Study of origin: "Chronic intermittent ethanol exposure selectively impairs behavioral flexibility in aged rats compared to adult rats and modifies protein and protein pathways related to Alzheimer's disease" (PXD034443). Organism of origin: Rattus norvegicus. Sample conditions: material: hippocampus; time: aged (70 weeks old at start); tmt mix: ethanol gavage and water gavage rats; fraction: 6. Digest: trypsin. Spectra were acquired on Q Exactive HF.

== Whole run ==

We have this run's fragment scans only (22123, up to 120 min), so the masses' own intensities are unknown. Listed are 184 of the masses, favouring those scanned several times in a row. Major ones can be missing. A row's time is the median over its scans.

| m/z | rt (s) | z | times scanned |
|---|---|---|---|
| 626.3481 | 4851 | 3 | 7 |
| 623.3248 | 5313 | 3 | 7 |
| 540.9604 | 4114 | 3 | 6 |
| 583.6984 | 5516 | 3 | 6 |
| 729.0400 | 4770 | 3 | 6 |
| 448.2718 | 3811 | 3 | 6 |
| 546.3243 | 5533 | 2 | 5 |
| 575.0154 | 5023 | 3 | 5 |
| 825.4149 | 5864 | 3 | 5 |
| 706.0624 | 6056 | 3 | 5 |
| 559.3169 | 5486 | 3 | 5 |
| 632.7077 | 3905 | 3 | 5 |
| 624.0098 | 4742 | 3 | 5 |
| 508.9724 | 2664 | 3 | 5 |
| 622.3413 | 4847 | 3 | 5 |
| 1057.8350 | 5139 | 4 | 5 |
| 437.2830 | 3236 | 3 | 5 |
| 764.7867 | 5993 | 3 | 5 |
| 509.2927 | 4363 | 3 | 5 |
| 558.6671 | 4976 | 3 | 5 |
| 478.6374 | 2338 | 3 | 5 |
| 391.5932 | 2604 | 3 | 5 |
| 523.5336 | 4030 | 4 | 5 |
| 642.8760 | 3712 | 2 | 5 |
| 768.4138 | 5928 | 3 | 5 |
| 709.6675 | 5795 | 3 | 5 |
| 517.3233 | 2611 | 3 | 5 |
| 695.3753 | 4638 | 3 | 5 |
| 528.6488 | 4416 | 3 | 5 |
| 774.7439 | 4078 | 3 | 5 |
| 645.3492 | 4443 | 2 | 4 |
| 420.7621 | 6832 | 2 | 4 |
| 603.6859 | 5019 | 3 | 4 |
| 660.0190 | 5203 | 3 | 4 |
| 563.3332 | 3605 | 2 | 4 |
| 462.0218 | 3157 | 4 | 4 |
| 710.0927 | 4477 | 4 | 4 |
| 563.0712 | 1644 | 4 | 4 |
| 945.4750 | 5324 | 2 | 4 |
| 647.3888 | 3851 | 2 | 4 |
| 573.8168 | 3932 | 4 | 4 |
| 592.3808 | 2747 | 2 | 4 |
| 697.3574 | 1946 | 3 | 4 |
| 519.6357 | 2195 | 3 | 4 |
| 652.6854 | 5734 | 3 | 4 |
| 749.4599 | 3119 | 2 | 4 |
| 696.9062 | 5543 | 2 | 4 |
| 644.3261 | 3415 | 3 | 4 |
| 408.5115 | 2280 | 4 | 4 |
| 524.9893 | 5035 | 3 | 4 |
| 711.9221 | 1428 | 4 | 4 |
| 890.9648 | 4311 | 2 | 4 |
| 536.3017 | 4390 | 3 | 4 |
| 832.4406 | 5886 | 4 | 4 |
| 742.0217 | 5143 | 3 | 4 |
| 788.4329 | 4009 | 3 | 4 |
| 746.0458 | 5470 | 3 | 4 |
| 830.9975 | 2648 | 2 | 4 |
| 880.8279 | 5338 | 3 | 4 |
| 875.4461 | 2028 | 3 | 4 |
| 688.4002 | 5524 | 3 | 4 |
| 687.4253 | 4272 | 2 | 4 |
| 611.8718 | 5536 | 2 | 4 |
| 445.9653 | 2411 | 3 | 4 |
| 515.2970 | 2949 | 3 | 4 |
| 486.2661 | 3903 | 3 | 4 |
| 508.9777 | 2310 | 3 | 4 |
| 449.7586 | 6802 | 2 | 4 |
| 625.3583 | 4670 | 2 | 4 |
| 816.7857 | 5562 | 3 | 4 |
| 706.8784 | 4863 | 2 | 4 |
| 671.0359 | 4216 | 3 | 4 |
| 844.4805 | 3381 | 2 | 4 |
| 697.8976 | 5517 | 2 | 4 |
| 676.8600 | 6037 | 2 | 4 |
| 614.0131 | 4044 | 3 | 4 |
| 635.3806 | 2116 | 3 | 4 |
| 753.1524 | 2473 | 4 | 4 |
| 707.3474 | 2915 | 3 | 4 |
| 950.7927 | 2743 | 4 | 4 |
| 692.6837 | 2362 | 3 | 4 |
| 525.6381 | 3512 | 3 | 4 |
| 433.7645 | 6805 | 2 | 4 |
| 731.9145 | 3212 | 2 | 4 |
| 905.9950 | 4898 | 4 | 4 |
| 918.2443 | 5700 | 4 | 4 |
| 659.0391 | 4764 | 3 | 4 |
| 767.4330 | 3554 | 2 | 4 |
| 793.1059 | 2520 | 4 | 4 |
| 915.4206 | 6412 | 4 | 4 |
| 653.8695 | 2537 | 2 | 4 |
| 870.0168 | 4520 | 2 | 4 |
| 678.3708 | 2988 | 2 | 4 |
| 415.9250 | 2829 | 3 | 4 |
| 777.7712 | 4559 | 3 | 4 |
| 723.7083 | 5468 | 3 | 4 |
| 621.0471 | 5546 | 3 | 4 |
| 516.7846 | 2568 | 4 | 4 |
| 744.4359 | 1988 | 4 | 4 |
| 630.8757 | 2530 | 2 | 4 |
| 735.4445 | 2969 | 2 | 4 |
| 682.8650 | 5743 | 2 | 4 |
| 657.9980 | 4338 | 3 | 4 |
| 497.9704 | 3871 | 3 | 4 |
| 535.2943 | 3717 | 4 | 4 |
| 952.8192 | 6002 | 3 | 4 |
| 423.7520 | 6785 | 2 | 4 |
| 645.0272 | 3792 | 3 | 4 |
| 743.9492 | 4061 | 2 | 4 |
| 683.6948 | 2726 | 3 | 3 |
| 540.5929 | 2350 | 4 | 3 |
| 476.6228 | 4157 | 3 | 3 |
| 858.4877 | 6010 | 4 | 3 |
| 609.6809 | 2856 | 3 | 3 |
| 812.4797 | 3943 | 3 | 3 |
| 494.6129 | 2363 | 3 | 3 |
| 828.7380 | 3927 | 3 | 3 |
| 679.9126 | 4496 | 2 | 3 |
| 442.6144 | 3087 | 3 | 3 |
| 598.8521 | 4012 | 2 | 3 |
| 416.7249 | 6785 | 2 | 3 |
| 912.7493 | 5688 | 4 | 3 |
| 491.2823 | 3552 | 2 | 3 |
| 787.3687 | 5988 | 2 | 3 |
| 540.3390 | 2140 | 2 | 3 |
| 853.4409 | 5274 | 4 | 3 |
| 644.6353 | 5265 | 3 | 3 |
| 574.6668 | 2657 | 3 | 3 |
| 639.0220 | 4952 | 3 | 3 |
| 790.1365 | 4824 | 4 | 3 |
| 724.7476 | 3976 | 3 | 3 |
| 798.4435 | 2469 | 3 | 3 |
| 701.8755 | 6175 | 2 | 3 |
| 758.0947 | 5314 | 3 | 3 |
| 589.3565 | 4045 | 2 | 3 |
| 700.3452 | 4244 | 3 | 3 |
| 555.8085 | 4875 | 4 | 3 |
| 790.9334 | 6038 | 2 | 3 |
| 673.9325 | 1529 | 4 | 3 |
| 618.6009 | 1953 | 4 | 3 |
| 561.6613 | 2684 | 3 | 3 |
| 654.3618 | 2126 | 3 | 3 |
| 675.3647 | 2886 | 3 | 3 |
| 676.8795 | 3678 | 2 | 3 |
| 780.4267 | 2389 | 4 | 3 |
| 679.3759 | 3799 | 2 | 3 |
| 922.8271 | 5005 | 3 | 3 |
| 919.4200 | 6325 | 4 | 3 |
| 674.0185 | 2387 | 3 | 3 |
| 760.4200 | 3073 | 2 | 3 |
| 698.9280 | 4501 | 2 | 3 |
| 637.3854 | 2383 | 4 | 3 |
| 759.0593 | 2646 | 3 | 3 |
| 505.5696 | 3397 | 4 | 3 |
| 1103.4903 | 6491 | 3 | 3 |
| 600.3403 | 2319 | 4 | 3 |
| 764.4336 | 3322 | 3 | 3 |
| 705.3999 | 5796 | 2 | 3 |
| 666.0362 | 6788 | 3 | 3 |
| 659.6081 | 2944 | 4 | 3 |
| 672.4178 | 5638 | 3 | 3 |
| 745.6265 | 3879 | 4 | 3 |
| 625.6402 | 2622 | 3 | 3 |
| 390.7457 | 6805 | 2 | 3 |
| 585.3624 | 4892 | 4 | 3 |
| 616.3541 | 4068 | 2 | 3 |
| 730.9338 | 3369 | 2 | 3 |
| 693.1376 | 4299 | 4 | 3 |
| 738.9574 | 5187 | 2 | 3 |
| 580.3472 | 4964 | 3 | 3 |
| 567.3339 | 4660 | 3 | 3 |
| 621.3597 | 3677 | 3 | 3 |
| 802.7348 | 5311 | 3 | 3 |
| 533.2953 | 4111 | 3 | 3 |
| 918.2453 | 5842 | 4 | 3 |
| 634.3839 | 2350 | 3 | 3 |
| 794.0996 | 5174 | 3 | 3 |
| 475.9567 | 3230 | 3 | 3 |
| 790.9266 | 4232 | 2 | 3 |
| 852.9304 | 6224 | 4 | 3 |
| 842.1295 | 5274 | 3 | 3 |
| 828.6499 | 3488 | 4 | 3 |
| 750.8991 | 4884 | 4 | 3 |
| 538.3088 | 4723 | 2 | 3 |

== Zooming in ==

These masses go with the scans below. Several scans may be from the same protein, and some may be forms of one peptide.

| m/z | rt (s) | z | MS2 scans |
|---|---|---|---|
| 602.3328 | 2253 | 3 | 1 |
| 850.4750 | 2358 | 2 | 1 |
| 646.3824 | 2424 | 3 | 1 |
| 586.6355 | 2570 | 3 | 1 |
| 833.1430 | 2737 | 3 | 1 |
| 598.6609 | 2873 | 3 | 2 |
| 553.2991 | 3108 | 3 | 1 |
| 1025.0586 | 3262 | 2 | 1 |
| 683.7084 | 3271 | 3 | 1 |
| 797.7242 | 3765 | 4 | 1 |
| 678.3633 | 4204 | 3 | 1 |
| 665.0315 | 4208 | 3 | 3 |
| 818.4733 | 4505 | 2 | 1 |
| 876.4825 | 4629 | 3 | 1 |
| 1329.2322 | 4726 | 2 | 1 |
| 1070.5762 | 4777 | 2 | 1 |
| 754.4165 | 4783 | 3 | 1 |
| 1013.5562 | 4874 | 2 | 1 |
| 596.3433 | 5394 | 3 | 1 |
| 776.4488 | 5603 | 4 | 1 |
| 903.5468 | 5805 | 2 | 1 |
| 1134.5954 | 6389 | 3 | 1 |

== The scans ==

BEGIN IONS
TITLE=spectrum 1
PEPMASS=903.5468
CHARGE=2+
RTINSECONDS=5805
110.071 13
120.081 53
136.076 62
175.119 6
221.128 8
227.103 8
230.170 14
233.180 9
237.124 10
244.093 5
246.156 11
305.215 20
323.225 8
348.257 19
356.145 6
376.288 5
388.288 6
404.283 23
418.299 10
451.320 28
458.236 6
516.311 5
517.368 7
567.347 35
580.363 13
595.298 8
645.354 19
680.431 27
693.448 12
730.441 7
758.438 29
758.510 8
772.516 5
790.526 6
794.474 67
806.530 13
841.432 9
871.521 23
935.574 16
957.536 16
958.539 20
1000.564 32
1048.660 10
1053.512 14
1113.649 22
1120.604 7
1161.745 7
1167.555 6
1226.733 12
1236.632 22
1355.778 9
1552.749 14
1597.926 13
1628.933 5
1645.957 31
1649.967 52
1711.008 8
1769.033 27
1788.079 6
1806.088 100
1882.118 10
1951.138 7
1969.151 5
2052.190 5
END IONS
Peptide candidates:
* [TMTpro]-PNELIELLEK[TMTpro], probability 99%
Protein: Clathrin heavy chain 1 (Cltc, P11442)
Matched peaks: {"305.215": "cleaved tag", "451.320": "y1", "516.311": "b2", "580.363": "y2", "645.354": "b3", "693.448": "y3", "730.441": "a4", "758.438": "b4", "806.530": "y4", "871.521": "b5", "935.574": "y5", "1000.564": "b6", "1048.660": "y6", "1113.649": "b7", "1161.745": "y7", "1226.733": "b8", "1355.778": "b9", "1806.088": "p"}

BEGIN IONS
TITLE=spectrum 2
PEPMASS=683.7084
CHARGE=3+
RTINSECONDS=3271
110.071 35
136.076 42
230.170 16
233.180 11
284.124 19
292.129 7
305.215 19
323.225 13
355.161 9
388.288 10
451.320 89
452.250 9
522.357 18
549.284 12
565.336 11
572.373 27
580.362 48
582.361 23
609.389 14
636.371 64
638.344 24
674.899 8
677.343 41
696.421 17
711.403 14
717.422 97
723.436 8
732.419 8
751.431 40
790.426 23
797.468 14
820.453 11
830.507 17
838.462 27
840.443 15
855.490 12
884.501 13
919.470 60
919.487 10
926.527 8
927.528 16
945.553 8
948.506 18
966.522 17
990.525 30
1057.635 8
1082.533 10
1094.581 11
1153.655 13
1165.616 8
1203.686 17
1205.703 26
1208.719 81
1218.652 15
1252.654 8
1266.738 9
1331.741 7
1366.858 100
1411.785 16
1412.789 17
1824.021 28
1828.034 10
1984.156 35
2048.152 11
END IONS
Peptide candidates:
* [TMTpro]-FEGLSQQASTSSAK[TMTpro], probability 99%
Protein: Arf-GAP with SH3 domain, ANK repeat and PH domain-containing protein 1 (Asap1, Q1AAU6)
Matched peaks: {"305.215": "cleaved tag", "451.320": "y1", "522.357": "y2", "609.389": "y3", "638.344": "b3", "696.421": "y4", "723.436": "a4", "751.431": "b4", "797.468": "y5", "820.453": "b5-H2O", "838.462": "b5", "884.501": "y6", "948.506": "b6-H2O", "966.522": "b6", "1094.581": "b7", "1165.616": "b8", "1252.654": "b9"}

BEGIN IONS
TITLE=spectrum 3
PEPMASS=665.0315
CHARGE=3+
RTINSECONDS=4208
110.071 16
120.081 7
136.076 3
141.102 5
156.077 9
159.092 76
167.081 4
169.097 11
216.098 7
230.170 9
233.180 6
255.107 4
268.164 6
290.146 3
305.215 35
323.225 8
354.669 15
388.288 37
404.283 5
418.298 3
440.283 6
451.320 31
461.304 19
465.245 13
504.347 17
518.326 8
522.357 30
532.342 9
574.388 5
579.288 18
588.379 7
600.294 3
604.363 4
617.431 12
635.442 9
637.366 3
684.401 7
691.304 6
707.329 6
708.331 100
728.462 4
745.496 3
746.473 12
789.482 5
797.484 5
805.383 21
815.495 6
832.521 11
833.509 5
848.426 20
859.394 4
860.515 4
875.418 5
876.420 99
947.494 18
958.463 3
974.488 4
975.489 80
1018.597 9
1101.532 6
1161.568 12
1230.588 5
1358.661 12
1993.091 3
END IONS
Peptide candidates:
* [TMTpro]-C[Carbamidomethyl]NEPAVWS[Dehydrated]QLAK[TMTpro], probability 85%
Protein: Clathrin heavy chain 1 (Cltc, P11442)
Matched peaks: {"141.102": "int. PA-CO", "159.092": "W immonium", "169.097": "int. PA", "268.164": "int. PAV", "305.215": "cleaved tag", "451.320": "y1", "465.245": "b1", "504.347": "y2-H2O", "522.357": "y2", "579.288": "b2", "617.431": "y3-H2O", "635.442": "y3", "691.304": "b3-NH3", "708.331": "b3", "746.473": "y4-NH3", "805.383": "b4", "815.495": "y5-NH3", "832.521": "y5", "848.426": "a5", "859.394": "b5-NH3", "876.420": "b5", "947.494": "a6", "958.463": "b6-NH3", "975.489": "b6", "1018.597": "y6", "1161.568": "b7", "1230.588": "b8", "1358.661": "b9", "1993.091": "p"}

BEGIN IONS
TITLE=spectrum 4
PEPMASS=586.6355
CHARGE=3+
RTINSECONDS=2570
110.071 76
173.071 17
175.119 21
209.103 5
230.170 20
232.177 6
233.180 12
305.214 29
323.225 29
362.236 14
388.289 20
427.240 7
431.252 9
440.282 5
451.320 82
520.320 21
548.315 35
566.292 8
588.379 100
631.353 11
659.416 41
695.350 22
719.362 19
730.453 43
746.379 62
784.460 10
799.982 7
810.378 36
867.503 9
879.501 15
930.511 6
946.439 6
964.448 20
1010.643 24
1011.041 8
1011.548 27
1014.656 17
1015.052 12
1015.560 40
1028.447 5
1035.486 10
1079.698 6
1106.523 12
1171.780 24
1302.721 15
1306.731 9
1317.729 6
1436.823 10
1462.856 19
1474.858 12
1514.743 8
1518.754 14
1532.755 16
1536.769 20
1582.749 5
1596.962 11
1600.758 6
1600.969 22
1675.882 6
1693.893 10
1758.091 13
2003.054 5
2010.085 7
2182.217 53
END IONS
Peptide candidates:
* [TMTpro]-GWM[Oxidation]DW[Dioxidation]AAHK[TMTpro], probability 90%
Protein: Protein NDRG2 (Ndrg2, Q8VBU2)
Matched peaks: {"110.071": "H immonium", "305.214": "cleaved tag", "362.236": "b1", "451.320": "y1", "520.320": "a2", "548.315": "b2", "588.379": "y2", "631.353": "b3-CH4SO", "659.416": "y3", "695.350": "b3", "730.453": "y4", "746.379": "b4-CH4SO", "810.378": "b4", "964.448": "b5-CH4SO", "1028.447": "b5", "1035.486": "b6-CH4SO", "1106.523": "b7-CH4SO"}

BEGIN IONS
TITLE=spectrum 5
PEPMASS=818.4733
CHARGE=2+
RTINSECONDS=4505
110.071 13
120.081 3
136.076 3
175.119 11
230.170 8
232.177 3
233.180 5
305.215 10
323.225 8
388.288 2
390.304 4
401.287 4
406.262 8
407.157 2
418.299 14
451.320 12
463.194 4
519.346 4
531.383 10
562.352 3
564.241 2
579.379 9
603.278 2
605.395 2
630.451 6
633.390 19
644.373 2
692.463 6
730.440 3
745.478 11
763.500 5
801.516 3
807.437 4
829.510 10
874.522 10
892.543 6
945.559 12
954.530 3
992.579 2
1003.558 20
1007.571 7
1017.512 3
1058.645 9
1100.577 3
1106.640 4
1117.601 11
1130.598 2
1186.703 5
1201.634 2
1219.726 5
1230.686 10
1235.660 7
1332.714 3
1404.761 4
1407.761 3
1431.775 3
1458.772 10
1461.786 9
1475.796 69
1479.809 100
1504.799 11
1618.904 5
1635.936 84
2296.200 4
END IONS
Peptide candidates:
* [TMTpro]-TLNPVYNEILR, probability 99%
Protein: Synaptotagmin-like protein 2 (Sytl2, A0A8I6AM63)
Matched peaks: {"136.076": "Y immonium", "175.119": "y1", "305.215": "cleaved tag", "401.287": "y3", "406.262": "b1", "519.346": "b2", "605.395": "a3", "633.390": "b3", "644.373": "y5", "730.440": "b4", "801.516": "a5", "807.437": "y6", "829.510": "b5", "992.579": "b6", "1003.558": "y8", "1100.577": "y9-NH3", "1117.601": "y9", "1230.686": "y10", "1235.660": "b8", "1635.936": "p"}

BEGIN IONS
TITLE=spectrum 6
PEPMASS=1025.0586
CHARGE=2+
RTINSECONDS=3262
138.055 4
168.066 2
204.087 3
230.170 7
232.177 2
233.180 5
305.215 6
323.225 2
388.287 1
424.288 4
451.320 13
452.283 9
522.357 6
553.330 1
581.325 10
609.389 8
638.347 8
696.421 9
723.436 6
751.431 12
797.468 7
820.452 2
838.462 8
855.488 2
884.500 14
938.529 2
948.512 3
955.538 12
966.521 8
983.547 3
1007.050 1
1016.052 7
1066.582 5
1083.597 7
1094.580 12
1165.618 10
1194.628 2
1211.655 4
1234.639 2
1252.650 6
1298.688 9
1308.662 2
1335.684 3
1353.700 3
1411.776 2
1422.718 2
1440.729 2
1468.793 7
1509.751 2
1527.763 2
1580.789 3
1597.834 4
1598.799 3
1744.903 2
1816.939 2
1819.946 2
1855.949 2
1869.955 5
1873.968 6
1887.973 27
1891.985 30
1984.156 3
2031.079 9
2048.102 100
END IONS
Same neutral mass as scan 2, at another charge and at about the same time. Recurring here: scan 2's b8, b9, y1, y2, y3, y4, y5 and y6.
Peptide candidates:
* [TMTpro]-FEGLSQQASTSSAK[TMTpro], probability 99%
Protein: Arf-GAP with SH3 domain, ANK repeat and PH domain-containing protein 1 (Asap1, Q1AAU6)
Matched peaks: {"305.215": "cleaved tag", "424.288": "a1", "451.320": "y1", "452.283": "b1", "522.357": "y2", "553.330": "a2", "581.325": "b2", "609.389": "y3", "638.347": "b3", "696.421": "y4", "723.436": "a4", "751.431": "b4", "797.468": "y5", "820.452": "b5-H2O", "838.462": "b5", "884.500": "y6", "938.529": "a6", "948.512": "b6-H2O", "955.538": "y7", "966.521": "b6", "1016.052": "p-H2O++", "1066.582": "a7", "1083.597": "y8", "1094.580": "b7", "1165.618": "b8", "1194.628": "y9-NH3", "1211.655": "y9", "1234.639": "b9-H2O", "1252.650": "b9", "1298.688": "y10", "1335.684": "b10-H2O", "1353.700": "b10", "1411.776": "y11", "1422.718": "b11-H2O", "1440.729": "b11", "1468.793": "y12", "1509.751": "b12-H2O", "1527.763": "b12", "1580.789": "b13-H2O", "1597.834": "y13", "1598.799": "b13"}

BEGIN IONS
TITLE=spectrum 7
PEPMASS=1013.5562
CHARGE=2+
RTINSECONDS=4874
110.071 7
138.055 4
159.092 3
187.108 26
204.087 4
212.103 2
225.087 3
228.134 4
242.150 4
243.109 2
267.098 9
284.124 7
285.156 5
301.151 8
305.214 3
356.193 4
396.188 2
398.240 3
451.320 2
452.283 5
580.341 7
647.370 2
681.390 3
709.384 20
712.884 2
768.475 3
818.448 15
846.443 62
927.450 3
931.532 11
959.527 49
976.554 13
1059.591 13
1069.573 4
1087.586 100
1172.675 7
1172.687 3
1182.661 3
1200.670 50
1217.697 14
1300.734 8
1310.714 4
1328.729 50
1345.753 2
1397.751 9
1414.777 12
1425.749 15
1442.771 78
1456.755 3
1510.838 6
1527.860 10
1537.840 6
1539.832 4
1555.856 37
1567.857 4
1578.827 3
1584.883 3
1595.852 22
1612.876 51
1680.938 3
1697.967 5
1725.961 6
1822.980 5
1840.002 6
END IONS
Peptide candidates:
* [TMTpro]-FQEHLQLQNLGINPA, probability 99%
Protein: Clathrin heavy chain 1 (Cltc, P11442)
Matched peaks: {"110.071": "H immonium", "187.108": "y2", "212.103": "int. NP", "228.134": "int. NL", "242.150": "int. LQ", "243.109": "int. QN", "284.124": "y3-NH3", "285.156": "int. NLG", "301.151": "y3", "305.214": "cleaved tag", "356.193": "int. LQN", "398.240": "int. NLGI", "452.283": "b1", "580.341": "b2", "681.390": "a3", "709.384": "b3", "712.884": "b9-H2O++", "818.448": "a4", "846.443": "b4", "931.532": "a5", "959.527": "b5", "1059.591": "a6", "1069.573": "b6-H2O", "1087.586": "b6", "1172.675": "a7", "1182.661": "b7-H2O", "1200.670": "b7", "1300.734": "a8", "1310.714": "b8-H2O", "1328.729": "b8", "1414.777": "a9", "1425.749": "b9-NH3", "1442.771": "b9", "1527.860": "a10", "1537.840": "b10-H2O", "1555.856": "b10", "1584.883": "a11", "1595.852": "b11-NH3", "1612.876": "b11", "1697.967": "a12", "1725.961": "b12", "1822.980": "b13-NH3", "1840.002": "b13"}

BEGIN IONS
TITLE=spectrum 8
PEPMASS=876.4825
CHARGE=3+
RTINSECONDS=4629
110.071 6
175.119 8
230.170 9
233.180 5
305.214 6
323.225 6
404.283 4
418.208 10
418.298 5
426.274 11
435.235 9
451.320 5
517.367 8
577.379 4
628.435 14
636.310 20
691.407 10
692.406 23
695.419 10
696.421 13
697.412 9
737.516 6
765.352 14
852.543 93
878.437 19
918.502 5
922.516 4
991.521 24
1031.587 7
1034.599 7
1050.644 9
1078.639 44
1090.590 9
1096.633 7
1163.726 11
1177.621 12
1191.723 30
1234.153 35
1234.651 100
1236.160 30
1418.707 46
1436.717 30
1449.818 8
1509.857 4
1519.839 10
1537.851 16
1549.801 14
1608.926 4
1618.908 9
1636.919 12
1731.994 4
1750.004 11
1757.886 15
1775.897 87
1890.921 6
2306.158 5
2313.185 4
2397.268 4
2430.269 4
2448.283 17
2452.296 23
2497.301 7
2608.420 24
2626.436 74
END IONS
Peptide candidates:
* [TMTpro]-K[TMTpro]DPELW[Oxidation]GSVLLESNPYR, probability 90%
Protein: Clathrin heavy chain 1 (Cltc, P11442)
Matched peaks: {"175.119": "y1", "305.214": "cleaved tag", "418.208": "y3-NH3", "435.235": "y3", "636.310": "y5", "737.516": "b1", "765.352": "y6", "852.543": "b2", "878.437": "y7", "991.521": "y8", "1050.644": "a4", "1078.639": "b4", "1090.590": "y9", "1163.726": "a5", "1177.621": "y10", "1191.723": "b5", "1234.651": "y11", "1418.707": "y12-H2O", "1436.717": "y12", "1509.857": "a8", "1519.839": "b8-H2O", "1537.851": "b8", "1549.801": "y13", "1608.926": "a9", "1618.908": "b9-H2O", "1636.919": "b9", "1731.994": "b10-H2O", "1750.004": "b10", "1757.886": "y15-H2O", "1775.897": "y15", "1890.921": "y16"}

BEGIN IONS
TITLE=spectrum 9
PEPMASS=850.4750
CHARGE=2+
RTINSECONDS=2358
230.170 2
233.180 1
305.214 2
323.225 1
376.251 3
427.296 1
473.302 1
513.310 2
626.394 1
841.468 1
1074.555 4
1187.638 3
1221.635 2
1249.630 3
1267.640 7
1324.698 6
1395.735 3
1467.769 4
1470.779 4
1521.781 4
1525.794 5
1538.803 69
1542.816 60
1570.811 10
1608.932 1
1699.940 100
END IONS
Peptide candidates:
* [TMTpro]-AHIAQLC[Carbamidomethyl]EK[TMTpro] + a sodium ion in place of a proton (+21.982 Da) (site open), probability 40%
Protein: Clathrin heavy chain 1 (Cltc, P11442), if the peptide is right
Matched peaks: {"305.214": "cleaved tag", "376.251": "b1", "513.310": "b2", "626.394": "b3", "841.468": "p-H2O++", "1074.555": "y6", "1187.638": "y7", "1221.635": "a8", "1249.630": "b8", "1324.698": "y8", "1699.940": "p"}

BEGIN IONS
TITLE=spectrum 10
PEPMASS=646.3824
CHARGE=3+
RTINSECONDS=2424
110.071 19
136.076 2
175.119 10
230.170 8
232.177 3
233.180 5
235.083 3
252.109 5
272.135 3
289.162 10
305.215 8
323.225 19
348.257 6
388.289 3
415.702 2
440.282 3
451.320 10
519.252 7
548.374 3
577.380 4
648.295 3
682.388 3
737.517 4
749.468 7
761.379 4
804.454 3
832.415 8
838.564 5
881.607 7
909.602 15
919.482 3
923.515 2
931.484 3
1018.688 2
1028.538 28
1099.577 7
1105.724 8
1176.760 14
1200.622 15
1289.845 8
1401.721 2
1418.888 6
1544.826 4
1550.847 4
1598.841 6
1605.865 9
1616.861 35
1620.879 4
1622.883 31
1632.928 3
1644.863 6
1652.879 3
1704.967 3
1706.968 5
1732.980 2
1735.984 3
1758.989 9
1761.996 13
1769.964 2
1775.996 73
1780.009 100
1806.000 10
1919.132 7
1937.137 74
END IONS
Peptide candidates:
* [TMTpro]-K[TMTpro]TAPVALETENR, probability 99%
Protein: Synaptotagmin-like protein 2 (Sytl2, A0A8I6AM63)
Matched peaks: {"175.119": "y1", "272.135": "y2-NH3", "289.162": "y2", "305.215": "cleaved tag", "519.252": "y4", "648.295": "y5", "737.517": "b1", "761.379": "y6", "832.415": "y7", "838.564": "b2", "881.607": "a3", "909.602": "b3", "931.484": "y8", "1028.538": "y9", "1099.577": "y10", "1105.724": "b5", "1176.760": "b6", "1200.622": "y11", "1289.845": "b7", "1418.888": "b8", "1937.137": "p"}

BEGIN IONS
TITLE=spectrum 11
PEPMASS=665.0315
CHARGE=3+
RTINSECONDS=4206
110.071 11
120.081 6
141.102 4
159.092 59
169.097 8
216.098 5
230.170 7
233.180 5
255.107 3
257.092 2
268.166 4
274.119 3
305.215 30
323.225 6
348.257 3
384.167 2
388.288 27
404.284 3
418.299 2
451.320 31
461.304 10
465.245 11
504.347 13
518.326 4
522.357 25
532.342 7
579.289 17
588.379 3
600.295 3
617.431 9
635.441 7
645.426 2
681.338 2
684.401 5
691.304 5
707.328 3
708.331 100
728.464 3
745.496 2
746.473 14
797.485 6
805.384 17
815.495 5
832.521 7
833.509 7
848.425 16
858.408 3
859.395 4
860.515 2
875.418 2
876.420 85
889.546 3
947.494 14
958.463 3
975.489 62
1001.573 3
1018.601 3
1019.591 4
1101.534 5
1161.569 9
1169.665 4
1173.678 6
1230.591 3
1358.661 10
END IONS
The same precursor as scan 3 and at about the same time. Recurring here: scan 3's b6, b7, b8, y1, y2, y3, y5 and y6.
Peptide candidates:
* [TMTpro]-C[Carbamidomethyl]NEPAVWS[Dehydrated]QLAK[TMTpro], probability 85%
Protein: Clathrin heavy chain 1 (Cltc, P11442)
Matched peaks: {"141.102": "int. PA-CO", "159.092": "W immonium", "169.097": "int. PA", "268.166": "int. PAV", "305.215": "cleaved tag", "384.167": "int. WS[Dehydrated]Q", "451.320": "y1", "465.245": "b1", "504.347": "y2-H2O", "522.357": "y2", "579.289": "b2", "617.431": "y3-H2O", "635.441": "y3", "691.304": "b3-NH3", "708.331": "b3", "746.473": "y4-NH3", "805.384": "b4", "815.495": "y5-NH3", "832.521": "y5", "848.425": "a5", "858.408": "b5-H2O", "859.395": "b5-NH3", "876.420": "b5", "947.494": "a6", "958.463": "b6-NH3", "975.489": "b6", "1001.573": "y6-NH3", "1018.601": "y6", "1161.569": "b7", "1230.591": "b8"}

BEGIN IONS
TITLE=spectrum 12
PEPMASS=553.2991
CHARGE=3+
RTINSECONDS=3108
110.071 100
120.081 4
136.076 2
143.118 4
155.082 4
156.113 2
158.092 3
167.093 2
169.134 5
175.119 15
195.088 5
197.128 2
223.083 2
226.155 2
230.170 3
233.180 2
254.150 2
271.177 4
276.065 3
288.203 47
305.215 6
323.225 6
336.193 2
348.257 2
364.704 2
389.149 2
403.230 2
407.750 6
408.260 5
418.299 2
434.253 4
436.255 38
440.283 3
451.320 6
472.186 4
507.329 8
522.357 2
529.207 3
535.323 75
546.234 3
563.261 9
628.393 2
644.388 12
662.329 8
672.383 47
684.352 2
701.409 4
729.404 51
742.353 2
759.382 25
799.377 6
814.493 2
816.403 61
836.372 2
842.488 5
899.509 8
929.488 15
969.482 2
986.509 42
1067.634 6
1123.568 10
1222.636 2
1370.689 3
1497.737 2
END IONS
Peptide candidates:
* [TMTpro]-MVHGIGPVC[Carbamidomethyl]DLR, probability 99%
Protein: SEC23-interacting protein (Sec23ip, A6IA18)
Matched peaks: {"110.071": "H immonium", "155.082": "int. GP", "158.092": "y1-NH3", "167.093": "int. HG-CO", "169.134": "int. PV-CO", "175.119": "y1", "195.088": "int. HG", "197.128": "int. PV", "254.150": "int. GPV", "271.177": "y2-NH3", "276.065": "int. C[Carbamidomethyl]D", "288.203": "y2", "305.215": "cleaved tag", "389.149": "int. C[Carbamidomethyl]DL", "403.230": "y3", "408.260": "a1", "436.255": "b1", "472.186": "int. PVC[Carbamidomethyl]D", "507.329": "a2", "535.323": "b2", "546.234": "y4-NH3", "563.261": "y4", "644.388": "a3", "662.329": "y5", "672.383": "b3", "701.409": "a4", "729.404": "b4", "742.353": "y6-NH3", "759.382": "y6", "799.377": "y7-NH3", "814.493": "a5", "816.403": "y7", "842.488": "b5", "899.509": "b6", "929.488": "y8", "969.482": "y9-NH3", "986.509": "y9", "1123.568": "y10", "1222.636": "y11", "1370.689": "b10"}

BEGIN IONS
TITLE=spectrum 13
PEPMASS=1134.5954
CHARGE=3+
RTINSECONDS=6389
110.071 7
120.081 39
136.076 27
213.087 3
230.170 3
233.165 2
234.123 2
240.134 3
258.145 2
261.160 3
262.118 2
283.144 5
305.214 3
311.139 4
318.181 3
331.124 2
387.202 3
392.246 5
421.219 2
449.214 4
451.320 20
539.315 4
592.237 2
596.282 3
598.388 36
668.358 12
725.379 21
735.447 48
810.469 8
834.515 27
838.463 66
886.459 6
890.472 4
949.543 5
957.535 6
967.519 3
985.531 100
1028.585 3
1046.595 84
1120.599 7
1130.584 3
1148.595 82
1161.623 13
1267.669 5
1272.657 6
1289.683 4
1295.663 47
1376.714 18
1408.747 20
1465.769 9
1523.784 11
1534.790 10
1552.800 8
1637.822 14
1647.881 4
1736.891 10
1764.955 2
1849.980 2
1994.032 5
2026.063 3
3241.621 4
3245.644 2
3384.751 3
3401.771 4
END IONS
Peptide candidates:
* [TMTpro]-SFEGLFYFLGSIVNFSQDPDVHFK[TMTpro], probability 99%
Protein: Clathrin heavy chain 1 (Cltc, P11442)
Matched peaks: {"110.071": "H immonium", "120.081": "F immonium", "136.076": "Y immonium", "213.087": "int. DP", "233.165": "int. LF-CO", "234.123": "int. NF-CO", "240.134": "int. LGS-H2O", "258.145": "int. LGS", "261.160": "int. LF", "262.118": "int. NF", "283.144": "int. FY-CO", "305.214": "cleaved tag", "311.139": "int. FY", "318.181": "int. GLF", "331.124": "int. SQD", "392.246": "b1", "449.214": "int. PDVH", "451.320": "y1", "539.315": "b2", "596.282": "int. PDVHF", "598.388": "y2", "668.358": "b3", "725.379": "b4", "735.447": "y3", "810.469": "a5", "834.515": "y4", "838.463": "b5", "949.543": "y5", "957.535": "a6", "967.519": "b6-H2O", "985.531": "b6", "1028.585": "y6-H2O", "1046.595": "y6", "1120.599": "a7", "1130.584": "b7-H2O", "1148.595": "b7", "1161.623": "y7", "1267.669": "a8", "1272.657": "y8-NH3", "1289.683": "y8", "1295.663": "b8", "1376.714": "y9", "1408.747": "b9", "1465.769": "b10", "1523.784": "y10", "1534.790": "b11-H2O", "1552.800": "b11", "1637.822": "y11", "1647.881": "b12-H2O", "1736.891": "y12", "1764.955": "b13", "1849.980": "y13", "1994.032": "y15", "2026.063": "b15", "3401.771": "p"}

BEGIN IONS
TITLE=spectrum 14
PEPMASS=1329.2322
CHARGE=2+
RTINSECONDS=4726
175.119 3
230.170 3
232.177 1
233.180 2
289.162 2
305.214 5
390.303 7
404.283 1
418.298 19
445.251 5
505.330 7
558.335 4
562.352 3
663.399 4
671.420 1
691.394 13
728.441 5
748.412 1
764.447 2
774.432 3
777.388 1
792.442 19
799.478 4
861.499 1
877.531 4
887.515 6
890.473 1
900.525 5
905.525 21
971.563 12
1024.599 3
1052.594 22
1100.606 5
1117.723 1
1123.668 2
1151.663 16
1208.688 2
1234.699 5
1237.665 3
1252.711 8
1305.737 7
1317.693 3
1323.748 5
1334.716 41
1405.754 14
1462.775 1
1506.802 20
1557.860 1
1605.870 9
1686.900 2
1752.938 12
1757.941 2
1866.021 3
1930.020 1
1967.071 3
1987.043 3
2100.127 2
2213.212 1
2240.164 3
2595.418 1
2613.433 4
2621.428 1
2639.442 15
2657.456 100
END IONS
Peptide candidates:
* [TMTpro]-ISGETIFVTAPHEATAGIIGVNR, probability 99%
Protein: Clathrin heavy chain 1 (Cltc, P11442)
Matched peaks: {"175.119": "y1", "289.162": "y2", "305.214": "cleaved tag", "390.303": "a1", "418.298": "b1", "445.251": "y4", "505.330": "b2", "558.335": "y5", "562.352": "b3", "663.399": "a4", "671.420": "y6", "691.394": "b4", "728.441": "y7", "764.447": "a5", "774.432": "b5-H2O", "792.442": "b5", "799.478": "y8", "877.531": "a6", "887.515": "b6-H2O", "900.525": "y9", "905.525": "b6", "971.563": "y10", "1024.599": "a7", "1052.594": "b7", "1100.606": "y11", "1123.668": "a8", "1151.663": "b8", "1234.699": "b9-H2O", "1237.665": "y12", "1252.711": "b9", "1305.737": "b10-H2O", "1317.693": "y13-NH3", "1323.748": "b10", "1334.716": "y13", "1405.754": "y14", "1506.802": "y15", "1557.860": "b12", "1605.870": "y16", "1686.900": "b13", "1752.938": "y17", "1757.941": "b14", "1866.021": "y18", "1930.020": "b16", "1967.071": "y19", "1987.043": "b17", "2100.127": "b18", "2213.212": "b19", "2240.164": "y22", "2657.456": "p"}

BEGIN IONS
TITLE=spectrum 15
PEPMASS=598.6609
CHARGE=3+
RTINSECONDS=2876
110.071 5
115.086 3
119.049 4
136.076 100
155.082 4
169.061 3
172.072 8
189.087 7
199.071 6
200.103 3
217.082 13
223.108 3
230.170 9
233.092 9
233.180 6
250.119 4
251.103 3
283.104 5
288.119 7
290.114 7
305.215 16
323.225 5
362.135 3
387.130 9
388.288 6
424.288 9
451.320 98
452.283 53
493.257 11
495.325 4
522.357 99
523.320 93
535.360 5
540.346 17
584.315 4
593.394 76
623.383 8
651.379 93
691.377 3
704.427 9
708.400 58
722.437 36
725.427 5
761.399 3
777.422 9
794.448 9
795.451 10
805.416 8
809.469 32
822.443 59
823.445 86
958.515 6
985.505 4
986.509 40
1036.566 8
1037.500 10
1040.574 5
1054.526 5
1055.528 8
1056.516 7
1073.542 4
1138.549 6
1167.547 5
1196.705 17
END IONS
Peptide candidates:
* [TMTpro]-FAQGNYSEAAK[TMTpro], probability 99%
Protein: Clathrin heavy chain 1 (Cltc, P11442)
Matched peaks: {"136.076": "Y immonium", "172.072": "int. GN", "189.087": "int. SE-CO", "199.071": "int. SE-H2O", "200.103": "int. AQ", "217.082": "int. SE", "223.108": "int. YS-CO", "233.092": "int. YS-H2O", "251.103": "int. YS", "288.119": "int. SEA", "305.215": "cleaved tag", "424.288": "a1", "451.320": "y1", "452.283": "b1", "495.325": "a2", "522.357": "y2", "523.320": "b2", "593.394": "y3", "623.383": "a3", "651.379": "b3", "691.377": "b4-NH3", "704.427": "y4-H2O", "708.400": "b4", "722.437": "y4", "794.448": "a5", "805.416": "b5-NH3", "809.469": "y5", "822.443": "b5", "985.505": "b6", "1054.526": "b7-H2O"}

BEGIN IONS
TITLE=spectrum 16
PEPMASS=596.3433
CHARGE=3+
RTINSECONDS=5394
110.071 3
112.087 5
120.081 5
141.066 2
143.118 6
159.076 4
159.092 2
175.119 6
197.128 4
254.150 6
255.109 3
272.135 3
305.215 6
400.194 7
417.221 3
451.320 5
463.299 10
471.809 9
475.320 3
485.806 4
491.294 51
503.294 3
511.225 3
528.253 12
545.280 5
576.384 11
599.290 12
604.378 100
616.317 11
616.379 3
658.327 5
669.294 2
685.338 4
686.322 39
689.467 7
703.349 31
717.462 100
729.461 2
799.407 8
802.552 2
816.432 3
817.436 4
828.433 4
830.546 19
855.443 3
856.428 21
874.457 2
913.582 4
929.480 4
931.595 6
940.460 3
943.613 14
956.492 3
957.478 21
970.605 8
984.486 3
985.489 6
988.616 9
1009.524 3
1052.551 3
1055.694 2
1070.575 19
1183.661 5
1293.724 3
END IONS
Peptide candidates: unknown

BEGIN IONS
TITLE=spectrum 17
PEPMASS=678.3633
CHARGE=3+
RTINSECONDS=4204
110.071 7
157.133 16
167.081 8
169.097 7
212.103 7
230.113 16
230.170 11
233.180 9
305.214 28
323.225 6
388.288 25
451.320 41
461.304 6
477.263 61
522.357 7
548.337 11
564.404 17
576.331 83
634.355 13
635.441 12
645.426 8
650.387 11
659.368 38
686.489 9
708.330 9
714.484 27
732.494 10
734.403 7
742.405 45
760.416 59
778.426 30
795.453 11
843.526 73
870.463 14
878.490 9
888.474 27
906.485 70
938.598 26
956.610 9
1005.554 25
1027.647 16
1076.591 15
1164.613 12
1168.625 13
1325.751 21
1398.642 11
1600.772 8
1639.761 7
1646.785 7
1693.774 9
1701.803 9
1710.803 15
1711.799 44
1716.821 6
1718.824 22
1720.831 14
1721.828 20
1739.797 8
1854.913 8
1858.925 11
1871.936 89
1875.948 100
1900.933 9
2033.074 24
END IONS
Peptide candidates: no peptide assigned

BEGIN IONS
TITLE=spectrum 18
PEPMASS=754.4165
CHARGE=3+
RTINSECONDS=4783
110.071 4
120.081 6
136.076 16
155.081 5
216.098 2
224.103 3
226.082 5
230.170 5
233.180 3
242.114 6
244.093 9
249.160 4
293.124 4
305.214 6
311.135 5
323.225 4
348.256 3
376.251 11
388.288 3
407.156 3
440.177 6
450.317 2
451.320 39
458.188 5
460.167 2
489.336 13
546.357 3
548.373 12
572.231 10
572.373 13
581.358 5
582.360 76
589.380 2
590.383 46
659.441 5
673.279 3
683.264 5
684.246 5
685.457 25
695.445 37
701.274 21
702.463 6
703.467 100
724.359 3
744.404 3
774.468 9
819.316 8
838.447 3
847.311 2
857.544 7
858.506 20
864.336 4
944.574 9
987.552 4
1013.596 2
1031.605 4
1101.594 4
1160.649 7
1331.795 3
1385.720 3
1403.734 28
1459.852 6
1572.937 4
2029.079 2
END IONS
Peptide candidates:
* [TMTpro]-ALTLPGSSENEYIMK[TMTpro], probability 99%
Protein: Exportin-2 (Cse1l, A0ABK0L107)
Matched peaks: {"136.076": "Y immonium", "155.081": "int. PG", "216.098": "int. EN-CO", "224.103": "int. PGS-H2O", "226.082": "int. EN-H2O", "242.114": "int. PGS", "244.093": "int. EN", "305.214": "cleaved tag", "348.256": "a1", "376.251": "b1", "407.156": "int. NEY", "451.320": "y1", "458.188": "int. PGSSE", "460.167": "int. SENE", "489.336": "b2", "572.231": "int. PGSSEN", "572.373": "b3-H2O", "582.360": "y2", "590.383": "b3", "685.457": "b4-H2O", "695.445": "y3", "703.467": "b4", "857.544": "b6", "858.506": "y4", "944.574": "b7", "987.552": "y5", "1013.596": "b8-H2O", "1031.605": "b8", "1101.594": "y6", "1160.649": "b9", "1385.720": "b11-H2O", "1403.734": "b11"}

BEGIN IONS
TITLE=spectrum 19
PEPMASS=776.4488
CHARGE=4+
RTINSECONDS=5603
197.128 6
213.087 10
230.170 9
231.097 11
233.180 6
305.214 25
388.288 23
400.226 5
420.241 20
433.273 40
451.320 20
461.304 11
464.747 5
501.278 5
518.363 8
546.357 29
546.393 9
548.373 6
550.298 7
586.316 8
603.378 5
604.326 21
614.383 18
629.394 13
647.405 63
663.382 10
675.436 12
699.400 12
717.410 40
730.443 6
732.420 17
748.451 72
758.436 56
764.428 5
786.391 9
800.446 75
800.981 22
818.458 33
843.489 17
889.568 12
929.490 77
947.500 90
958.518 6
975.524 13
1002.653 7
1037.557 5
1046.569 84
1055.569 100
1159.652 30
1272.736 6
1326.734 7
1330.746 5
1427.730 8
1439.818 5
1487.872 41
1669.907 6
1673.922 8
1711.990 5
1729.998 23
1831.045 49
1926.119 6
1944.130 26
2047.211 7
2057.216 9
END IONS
Peptide candidates:
* [TMTpro]-DPSLTEVLLTELK[TMTpro]PDTQYK[TMTpro], probability 99%
Protein: protein-tyrosine-phosphatase (Ptprj, A0A0G2JXZ9)
Matched peaks: {"213.087": "int. PD", "231.097": "int. TE", "305.214": "cleaved tag", "420.241": "b1", "451.320": "y1", "546.393": "int. LK[TMTpro]", "586.316": "b3-H2O", "604.326": "b3", "614.383": "y2", "675.436": "int. ELK[TMTpro]", "699.400": "b4-H2O", "717.410": "b4", "800.446": "b5-H2O", "800.981": "y8++", "818.458": "b5", "843.489": "y4", "929.490": "b6-H2O", "947.500": "b6", "958.518": "y5", "1037.557": "y6-H2O", "1046.569": "b7", "1055.569": "y6", "1159.652": "b8", "1272.736": "b9", "1326.734": "b18++", "1487.872": "y7", "1711.990": "y9-H2O", "1729.998": "y9", "1831.045": "y10", "1926.119": "y11-H2O", "1944.130": "y11", "2057.216": "y12"}

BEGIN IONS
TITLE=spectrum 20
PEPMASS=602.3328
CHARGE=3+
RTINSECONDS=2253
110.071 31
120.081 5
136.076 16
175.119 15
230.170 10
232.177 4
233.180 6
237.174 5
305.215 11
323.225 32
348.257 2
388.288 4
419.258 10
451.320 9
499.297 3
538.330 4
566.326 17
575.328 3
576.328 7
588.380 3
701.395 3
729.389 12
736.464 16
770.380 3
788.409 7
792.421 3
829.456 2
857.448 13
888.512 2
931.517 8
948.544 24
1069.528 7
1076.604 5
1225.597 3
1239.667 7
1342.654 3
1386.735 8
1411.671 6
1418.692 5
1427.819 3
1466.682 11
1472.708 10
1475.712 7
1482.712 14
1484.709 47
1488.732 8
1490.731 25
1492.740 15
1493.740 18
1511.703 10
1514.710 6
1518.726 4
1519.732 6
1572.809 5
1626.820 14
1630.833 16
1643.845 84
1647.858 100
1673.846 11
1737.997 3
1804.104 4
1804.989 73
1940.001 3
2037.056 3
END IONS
Peptide candidates:
* [TMTpro]-NFYQPDK[TMTpro]ER, probability 99%
Protein: Platelet-activating factor acetylhydrolase (Pla2g7, A0A8I6GE94)
Matched peaks: {"120.081": "F immonium", "136.076": "Y immonium", "175.119": "y1", "305.215": "cleaved tag", "419.258": "b1", "538.330": "a2", "566.326": "b2", "701.395": "a3", "729.389": "b3", "736.464": "y3", "829.456": "a4", "857.448": "b4", "931.517": "y5-NH3", "948.544": "y5", "1069.528": "b6", "1076.604": "y6", "1239.667": "y7", "1386.735": "y8", "1804.989": "p"}

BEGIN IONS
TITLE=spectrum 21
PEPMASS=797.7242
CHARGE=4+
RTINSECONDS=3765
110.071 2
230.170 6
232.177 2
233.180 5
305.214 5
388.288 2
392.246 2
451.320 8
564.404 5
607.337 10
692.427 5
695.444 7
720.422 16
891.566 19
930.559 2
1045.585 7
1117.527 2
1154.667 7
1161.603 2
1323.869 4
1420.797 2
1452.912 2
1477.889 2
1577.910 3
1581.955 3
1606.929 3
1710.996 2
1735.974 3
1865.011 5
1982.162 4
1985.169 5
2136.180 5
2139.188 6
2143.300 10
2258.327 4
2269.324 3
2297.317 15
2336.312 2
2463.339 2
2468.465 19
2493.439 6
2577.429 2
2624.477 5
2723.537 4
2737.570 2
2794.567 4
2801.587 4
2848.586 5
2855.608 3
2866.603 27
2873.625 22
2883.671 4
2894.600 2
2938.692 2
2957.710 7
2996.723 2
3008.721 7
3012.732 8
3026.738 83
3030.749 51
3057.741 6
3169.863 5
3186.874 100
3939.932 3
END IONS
Peptide candidates:
* [TMTpro]-STNIPIDK[TMTpro]EEEK[TMTpro]PVMLK[TMTpro], probability 99%
Protein: Inositol 1,4,5-trisphosphate-gated calcium channel ITPR1 (Itpr1, P29994)
Matched peaks: {"305.214": "cleaved tag", "392.246": "b1", "451.320": "y1", "564.404": "y2", "607.337": "b3", "692.427": "a4", "695.444": "y3", "720.422": "b4", "891.566": "y5", "930.559": "b6", "1045.585": "b7", "1323.869": "y6", "1452.912": "y7", "1477.889": "b8", "1581.955": "y8", "1606.929": "b9", "1710.996": "y9", "1735.974": "b10", "1865.011": "b11", "2143.300": "y10", "2258.327": "y11", "2269.324": "a12", "2297.317": "b12", "2468.465": "y13", "2493.439": "b14", "2624.477": "b15", "2737.570": "b16"}

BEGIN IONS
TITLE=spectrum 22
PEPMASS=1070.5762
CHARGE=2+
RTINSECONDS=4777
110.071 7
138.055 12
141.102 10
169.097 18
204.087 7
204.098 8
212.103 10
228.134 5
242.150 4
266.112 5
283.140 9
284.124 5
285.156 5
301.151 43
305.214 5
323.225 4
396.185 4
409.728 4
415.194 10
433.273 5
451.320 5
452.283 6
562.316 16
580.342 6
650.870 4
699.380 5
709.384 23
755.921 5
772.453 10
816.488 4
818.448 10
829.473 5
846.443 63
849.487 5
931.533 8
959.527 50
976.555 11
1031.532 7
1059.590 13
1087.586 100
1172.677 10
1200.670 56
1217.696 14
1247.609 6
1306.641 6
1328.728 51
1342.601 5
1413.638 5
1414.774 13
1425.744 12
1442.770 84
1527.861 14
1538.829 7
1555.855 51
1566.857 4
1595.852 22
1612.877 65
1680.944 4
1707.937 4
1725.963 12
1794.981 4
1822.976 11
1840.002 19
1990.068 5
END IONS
Compared with scan 7, this peptide measures about 114.04 Da heavier. Shared peaks include that scan's b6, b7, b8, b9, b10, b11, b12 and b13. Moved by the same mass: that scan's y2 to 301.151 (y3 here), y3 to 415.194 (y4 here).
Peptide candidates:
* [TMTpro]-FQEHLQLQNLGINPAN, probability 99%
Protein: Clathrin heavy chain 1 (Cltc, P11442)
Matched peaks: {"110.071": "H immonium", "141.102": "int. PA-CO", "169.097": "int. PA", "204.098": "y2", "212.103": "int. NP", "228.134": "int. NL", "242.150": "int. LQ", "283.140": "y3-H2O", "284.124": "y3-NH3", "285.156": "int. NLG", "301.151": "y3", "305.214": "cleaved tag", "415.194": "y4", "452.283": "b1", "580.342": "b2", "709.384": "b3", "818.448": "a4", "846.443": "b4", "931.533": "a5", "959.527": "b5", "1059.590": "a6", "1087.586": "b6", "1172.677": "a7", "1200.670": "b7", "1328.728": "b8", "1414.774": "a9", "1425.744": "b9-NH3", "1442.770": "b9", "1527.861": "a10", "1538.829": "b10-NH3", "1555.855": "b10", "1595.852": "b11-NH3", "1612.877": "b11", "1707.937": "b12-H2O", "1725.963": "b12", "1822.976": "b13-NH3", "1840.002": "b13", "1990.068": "b15-H2O"}

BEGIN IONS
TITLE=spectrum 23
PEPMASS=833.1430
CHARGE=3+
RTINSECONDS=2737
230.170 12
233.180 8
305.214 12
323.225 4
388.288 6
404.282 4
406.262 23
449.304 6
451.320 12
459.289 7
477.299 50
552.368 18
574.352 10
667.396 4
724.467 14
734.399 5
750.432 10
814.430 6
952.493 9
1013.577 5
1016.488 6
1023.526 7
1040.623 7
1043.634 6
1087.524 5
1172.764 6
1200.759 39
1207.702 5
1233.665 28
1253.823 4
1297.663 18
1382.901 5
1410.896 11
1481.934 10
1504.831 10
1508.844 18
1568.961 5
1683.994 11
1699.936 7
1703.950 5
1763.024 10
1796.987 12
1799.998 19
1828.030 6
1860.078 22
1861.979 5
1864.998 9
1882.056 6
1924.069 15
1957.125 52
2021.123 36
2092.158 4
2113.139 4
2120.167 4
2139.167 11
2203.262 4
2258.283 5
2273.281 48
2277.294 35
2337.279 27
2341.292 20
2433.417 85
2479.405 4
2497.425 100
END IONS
Peptide candidates:
* [TMTpro]-TAPPPK[TMTpro]PLASDM[Oxidation]DTK[TMTpro], probability 99%
Protein: RIMS binding protein 2 (Rimbp2, D4A2L1)
Matched peaks: {"305.214": "cleaved tag", "406.262": "b1", "449.304": "a2", "451.320": "y1", "459.289": "b2-H2O", "477.299": "b2", "552.368": "y2", "574.352": "b3", "667.396": "y3", "724.467": "int. PPPK[TMTpro]", "750.432": "y4-CH4SO", "814.430": "y4", "952.493": "y6-CH4SO", "1016.488": "y6", "1023.526": "y7-CH4SO", "1087.524": "y7", "1172.764": "a6", "1200.759": "b6", "1233.665": "y9-CH4SO", "1297.663": "y9", "1382.901": "a8", "1410.896": "b8", "1481.934": "b9", "1568.961": "b10", "1683.994": "b11", "1763.024": "y11-CH4SO", "1860.078": "y12-CH4SO", "1882.056": "b13-CH4SO", "1924.069": "y12", "1957.125": "y13-CH4SO", "2021.123": "y13", "2092.158": "y14", "2497.425": "p"}

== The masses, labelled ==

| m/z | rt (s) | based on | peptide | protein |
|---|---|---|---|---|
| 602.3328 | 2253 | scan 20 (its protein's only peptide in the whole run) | [TMTpro]-NFYQPDK[TMTpro]ER | Pla2g7 (rests on one peptide) |
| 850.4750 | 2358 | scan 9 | [TMTpro]-AHIAQLC[Carbamidomethyl]EK[TMTpro] + a sodium ion in place of a proton (+21.982 Da) (site open) (only a guess) | Cltc, if the peptide is right |
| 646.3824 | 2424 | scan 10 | [TMTpro]-K[TMTpro]TAPVALETENR | Sytl2 |
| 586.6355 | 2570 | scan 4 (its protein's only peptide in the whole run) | [TMTpro]-GWM[Oxidation]DW[Dioxidation]AAHK[TMTpro] | Ndrg2 (rests on one peptide) |
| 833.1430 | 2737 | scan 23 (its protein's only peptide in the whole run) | [TMTpro]-TAPPPK[TMTpro]PLASDM[Oxidation]DTK[TMTpro] | Rimbp2 (rests on one peptide) |
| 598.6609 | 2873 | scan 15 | [TMTpro]-FAQGNYSEAAK[TMTpro] | Cltc |
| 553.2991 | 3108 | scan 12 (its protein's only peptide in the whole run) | [TMTpro]-MVHGIGPVC[Carbamidomethyl]DLR | Sec23ip (rests on one peptide) |
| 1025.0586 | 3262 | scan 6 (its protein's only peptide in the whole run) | [TMTpro]-FEGLSQQASTSSAK[TMTpro] | Asap1 (rests on one peptide) |
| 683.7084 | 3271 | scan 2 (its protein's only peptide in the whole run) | [TMTpro]-FEGLSQQASTSSAK[TMTpro] | Asap1 (rests on one peptide) |
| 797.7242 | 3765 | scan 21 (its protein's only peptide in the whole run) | [TMTpro]-STNIPIDK[TMTpro]EEEK[TMTpro]PVMLK[TMTpro] | Itpr1 (rests on one peptide) |
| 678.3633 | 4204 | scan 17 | unassigned | - |
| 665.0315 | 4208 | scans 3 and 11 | [TMTpro]-C[Carbamidomethyl]NEPAVWS[Dehydrated]QLAK[TMTpro] | Cltc |
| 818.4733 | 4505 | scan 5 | [TMTpro]-TLNPVYNEILR | Sytl2 |
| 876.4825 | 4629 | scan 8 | [TMTpro]-K[TMTpro]DPELW[Oxidation]GSVLLESNPYR | Cltc |
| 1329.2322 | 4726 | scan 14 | [TMTpro]-ISGETIFVTAPHEATAGIIGVNR | Cltc |
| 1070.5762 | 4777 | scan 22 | [TMTpro]-FQEHLQLQNLGINPAN | Cltc |
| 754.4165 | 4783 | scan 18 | [TMTpro]-ALTLPGSSENEYIMK[TMTpro] | Cse1l |
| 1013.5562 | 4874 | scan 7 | [TMTpro]-FQEHLQLQNLGINPA | Cltc |
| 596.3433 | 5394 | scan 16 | unassigned | - |
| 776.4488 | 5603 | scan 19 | [TMTpro]-DPSLTEVLLTELK[TMTpro]PDTQYK[TMTpro] | Ptprj |
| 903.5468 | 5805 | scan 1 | [TMTpro]-PNELIELLEK[TMTpro] | Cltc |
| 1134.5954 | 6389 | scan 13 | [TMTpro]-SFEGLFYFLGSIVNFSQDPDVHFK[TMTpro] | Cltc |

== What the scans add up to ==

- Scans 1, 3, 7, 8, 11, 13, 14, 15 and 22: 8 peptides of Clathrin heavy chain 1 (Cltc, P11442). These scans cover residues 9-24, 298-320, 372-382, 707-730, 951-967, 1001-1010 and 1102-1113 of its 1675 residues. Scan 9 may belong here too.
- Scans 5 and 10: 2 peptides of Synaptotagmin-like protein 2 (Sytl2, A0A8I6AM63). These scans cover residues 1912-1922 and 1979-1990 of its 2155 residues.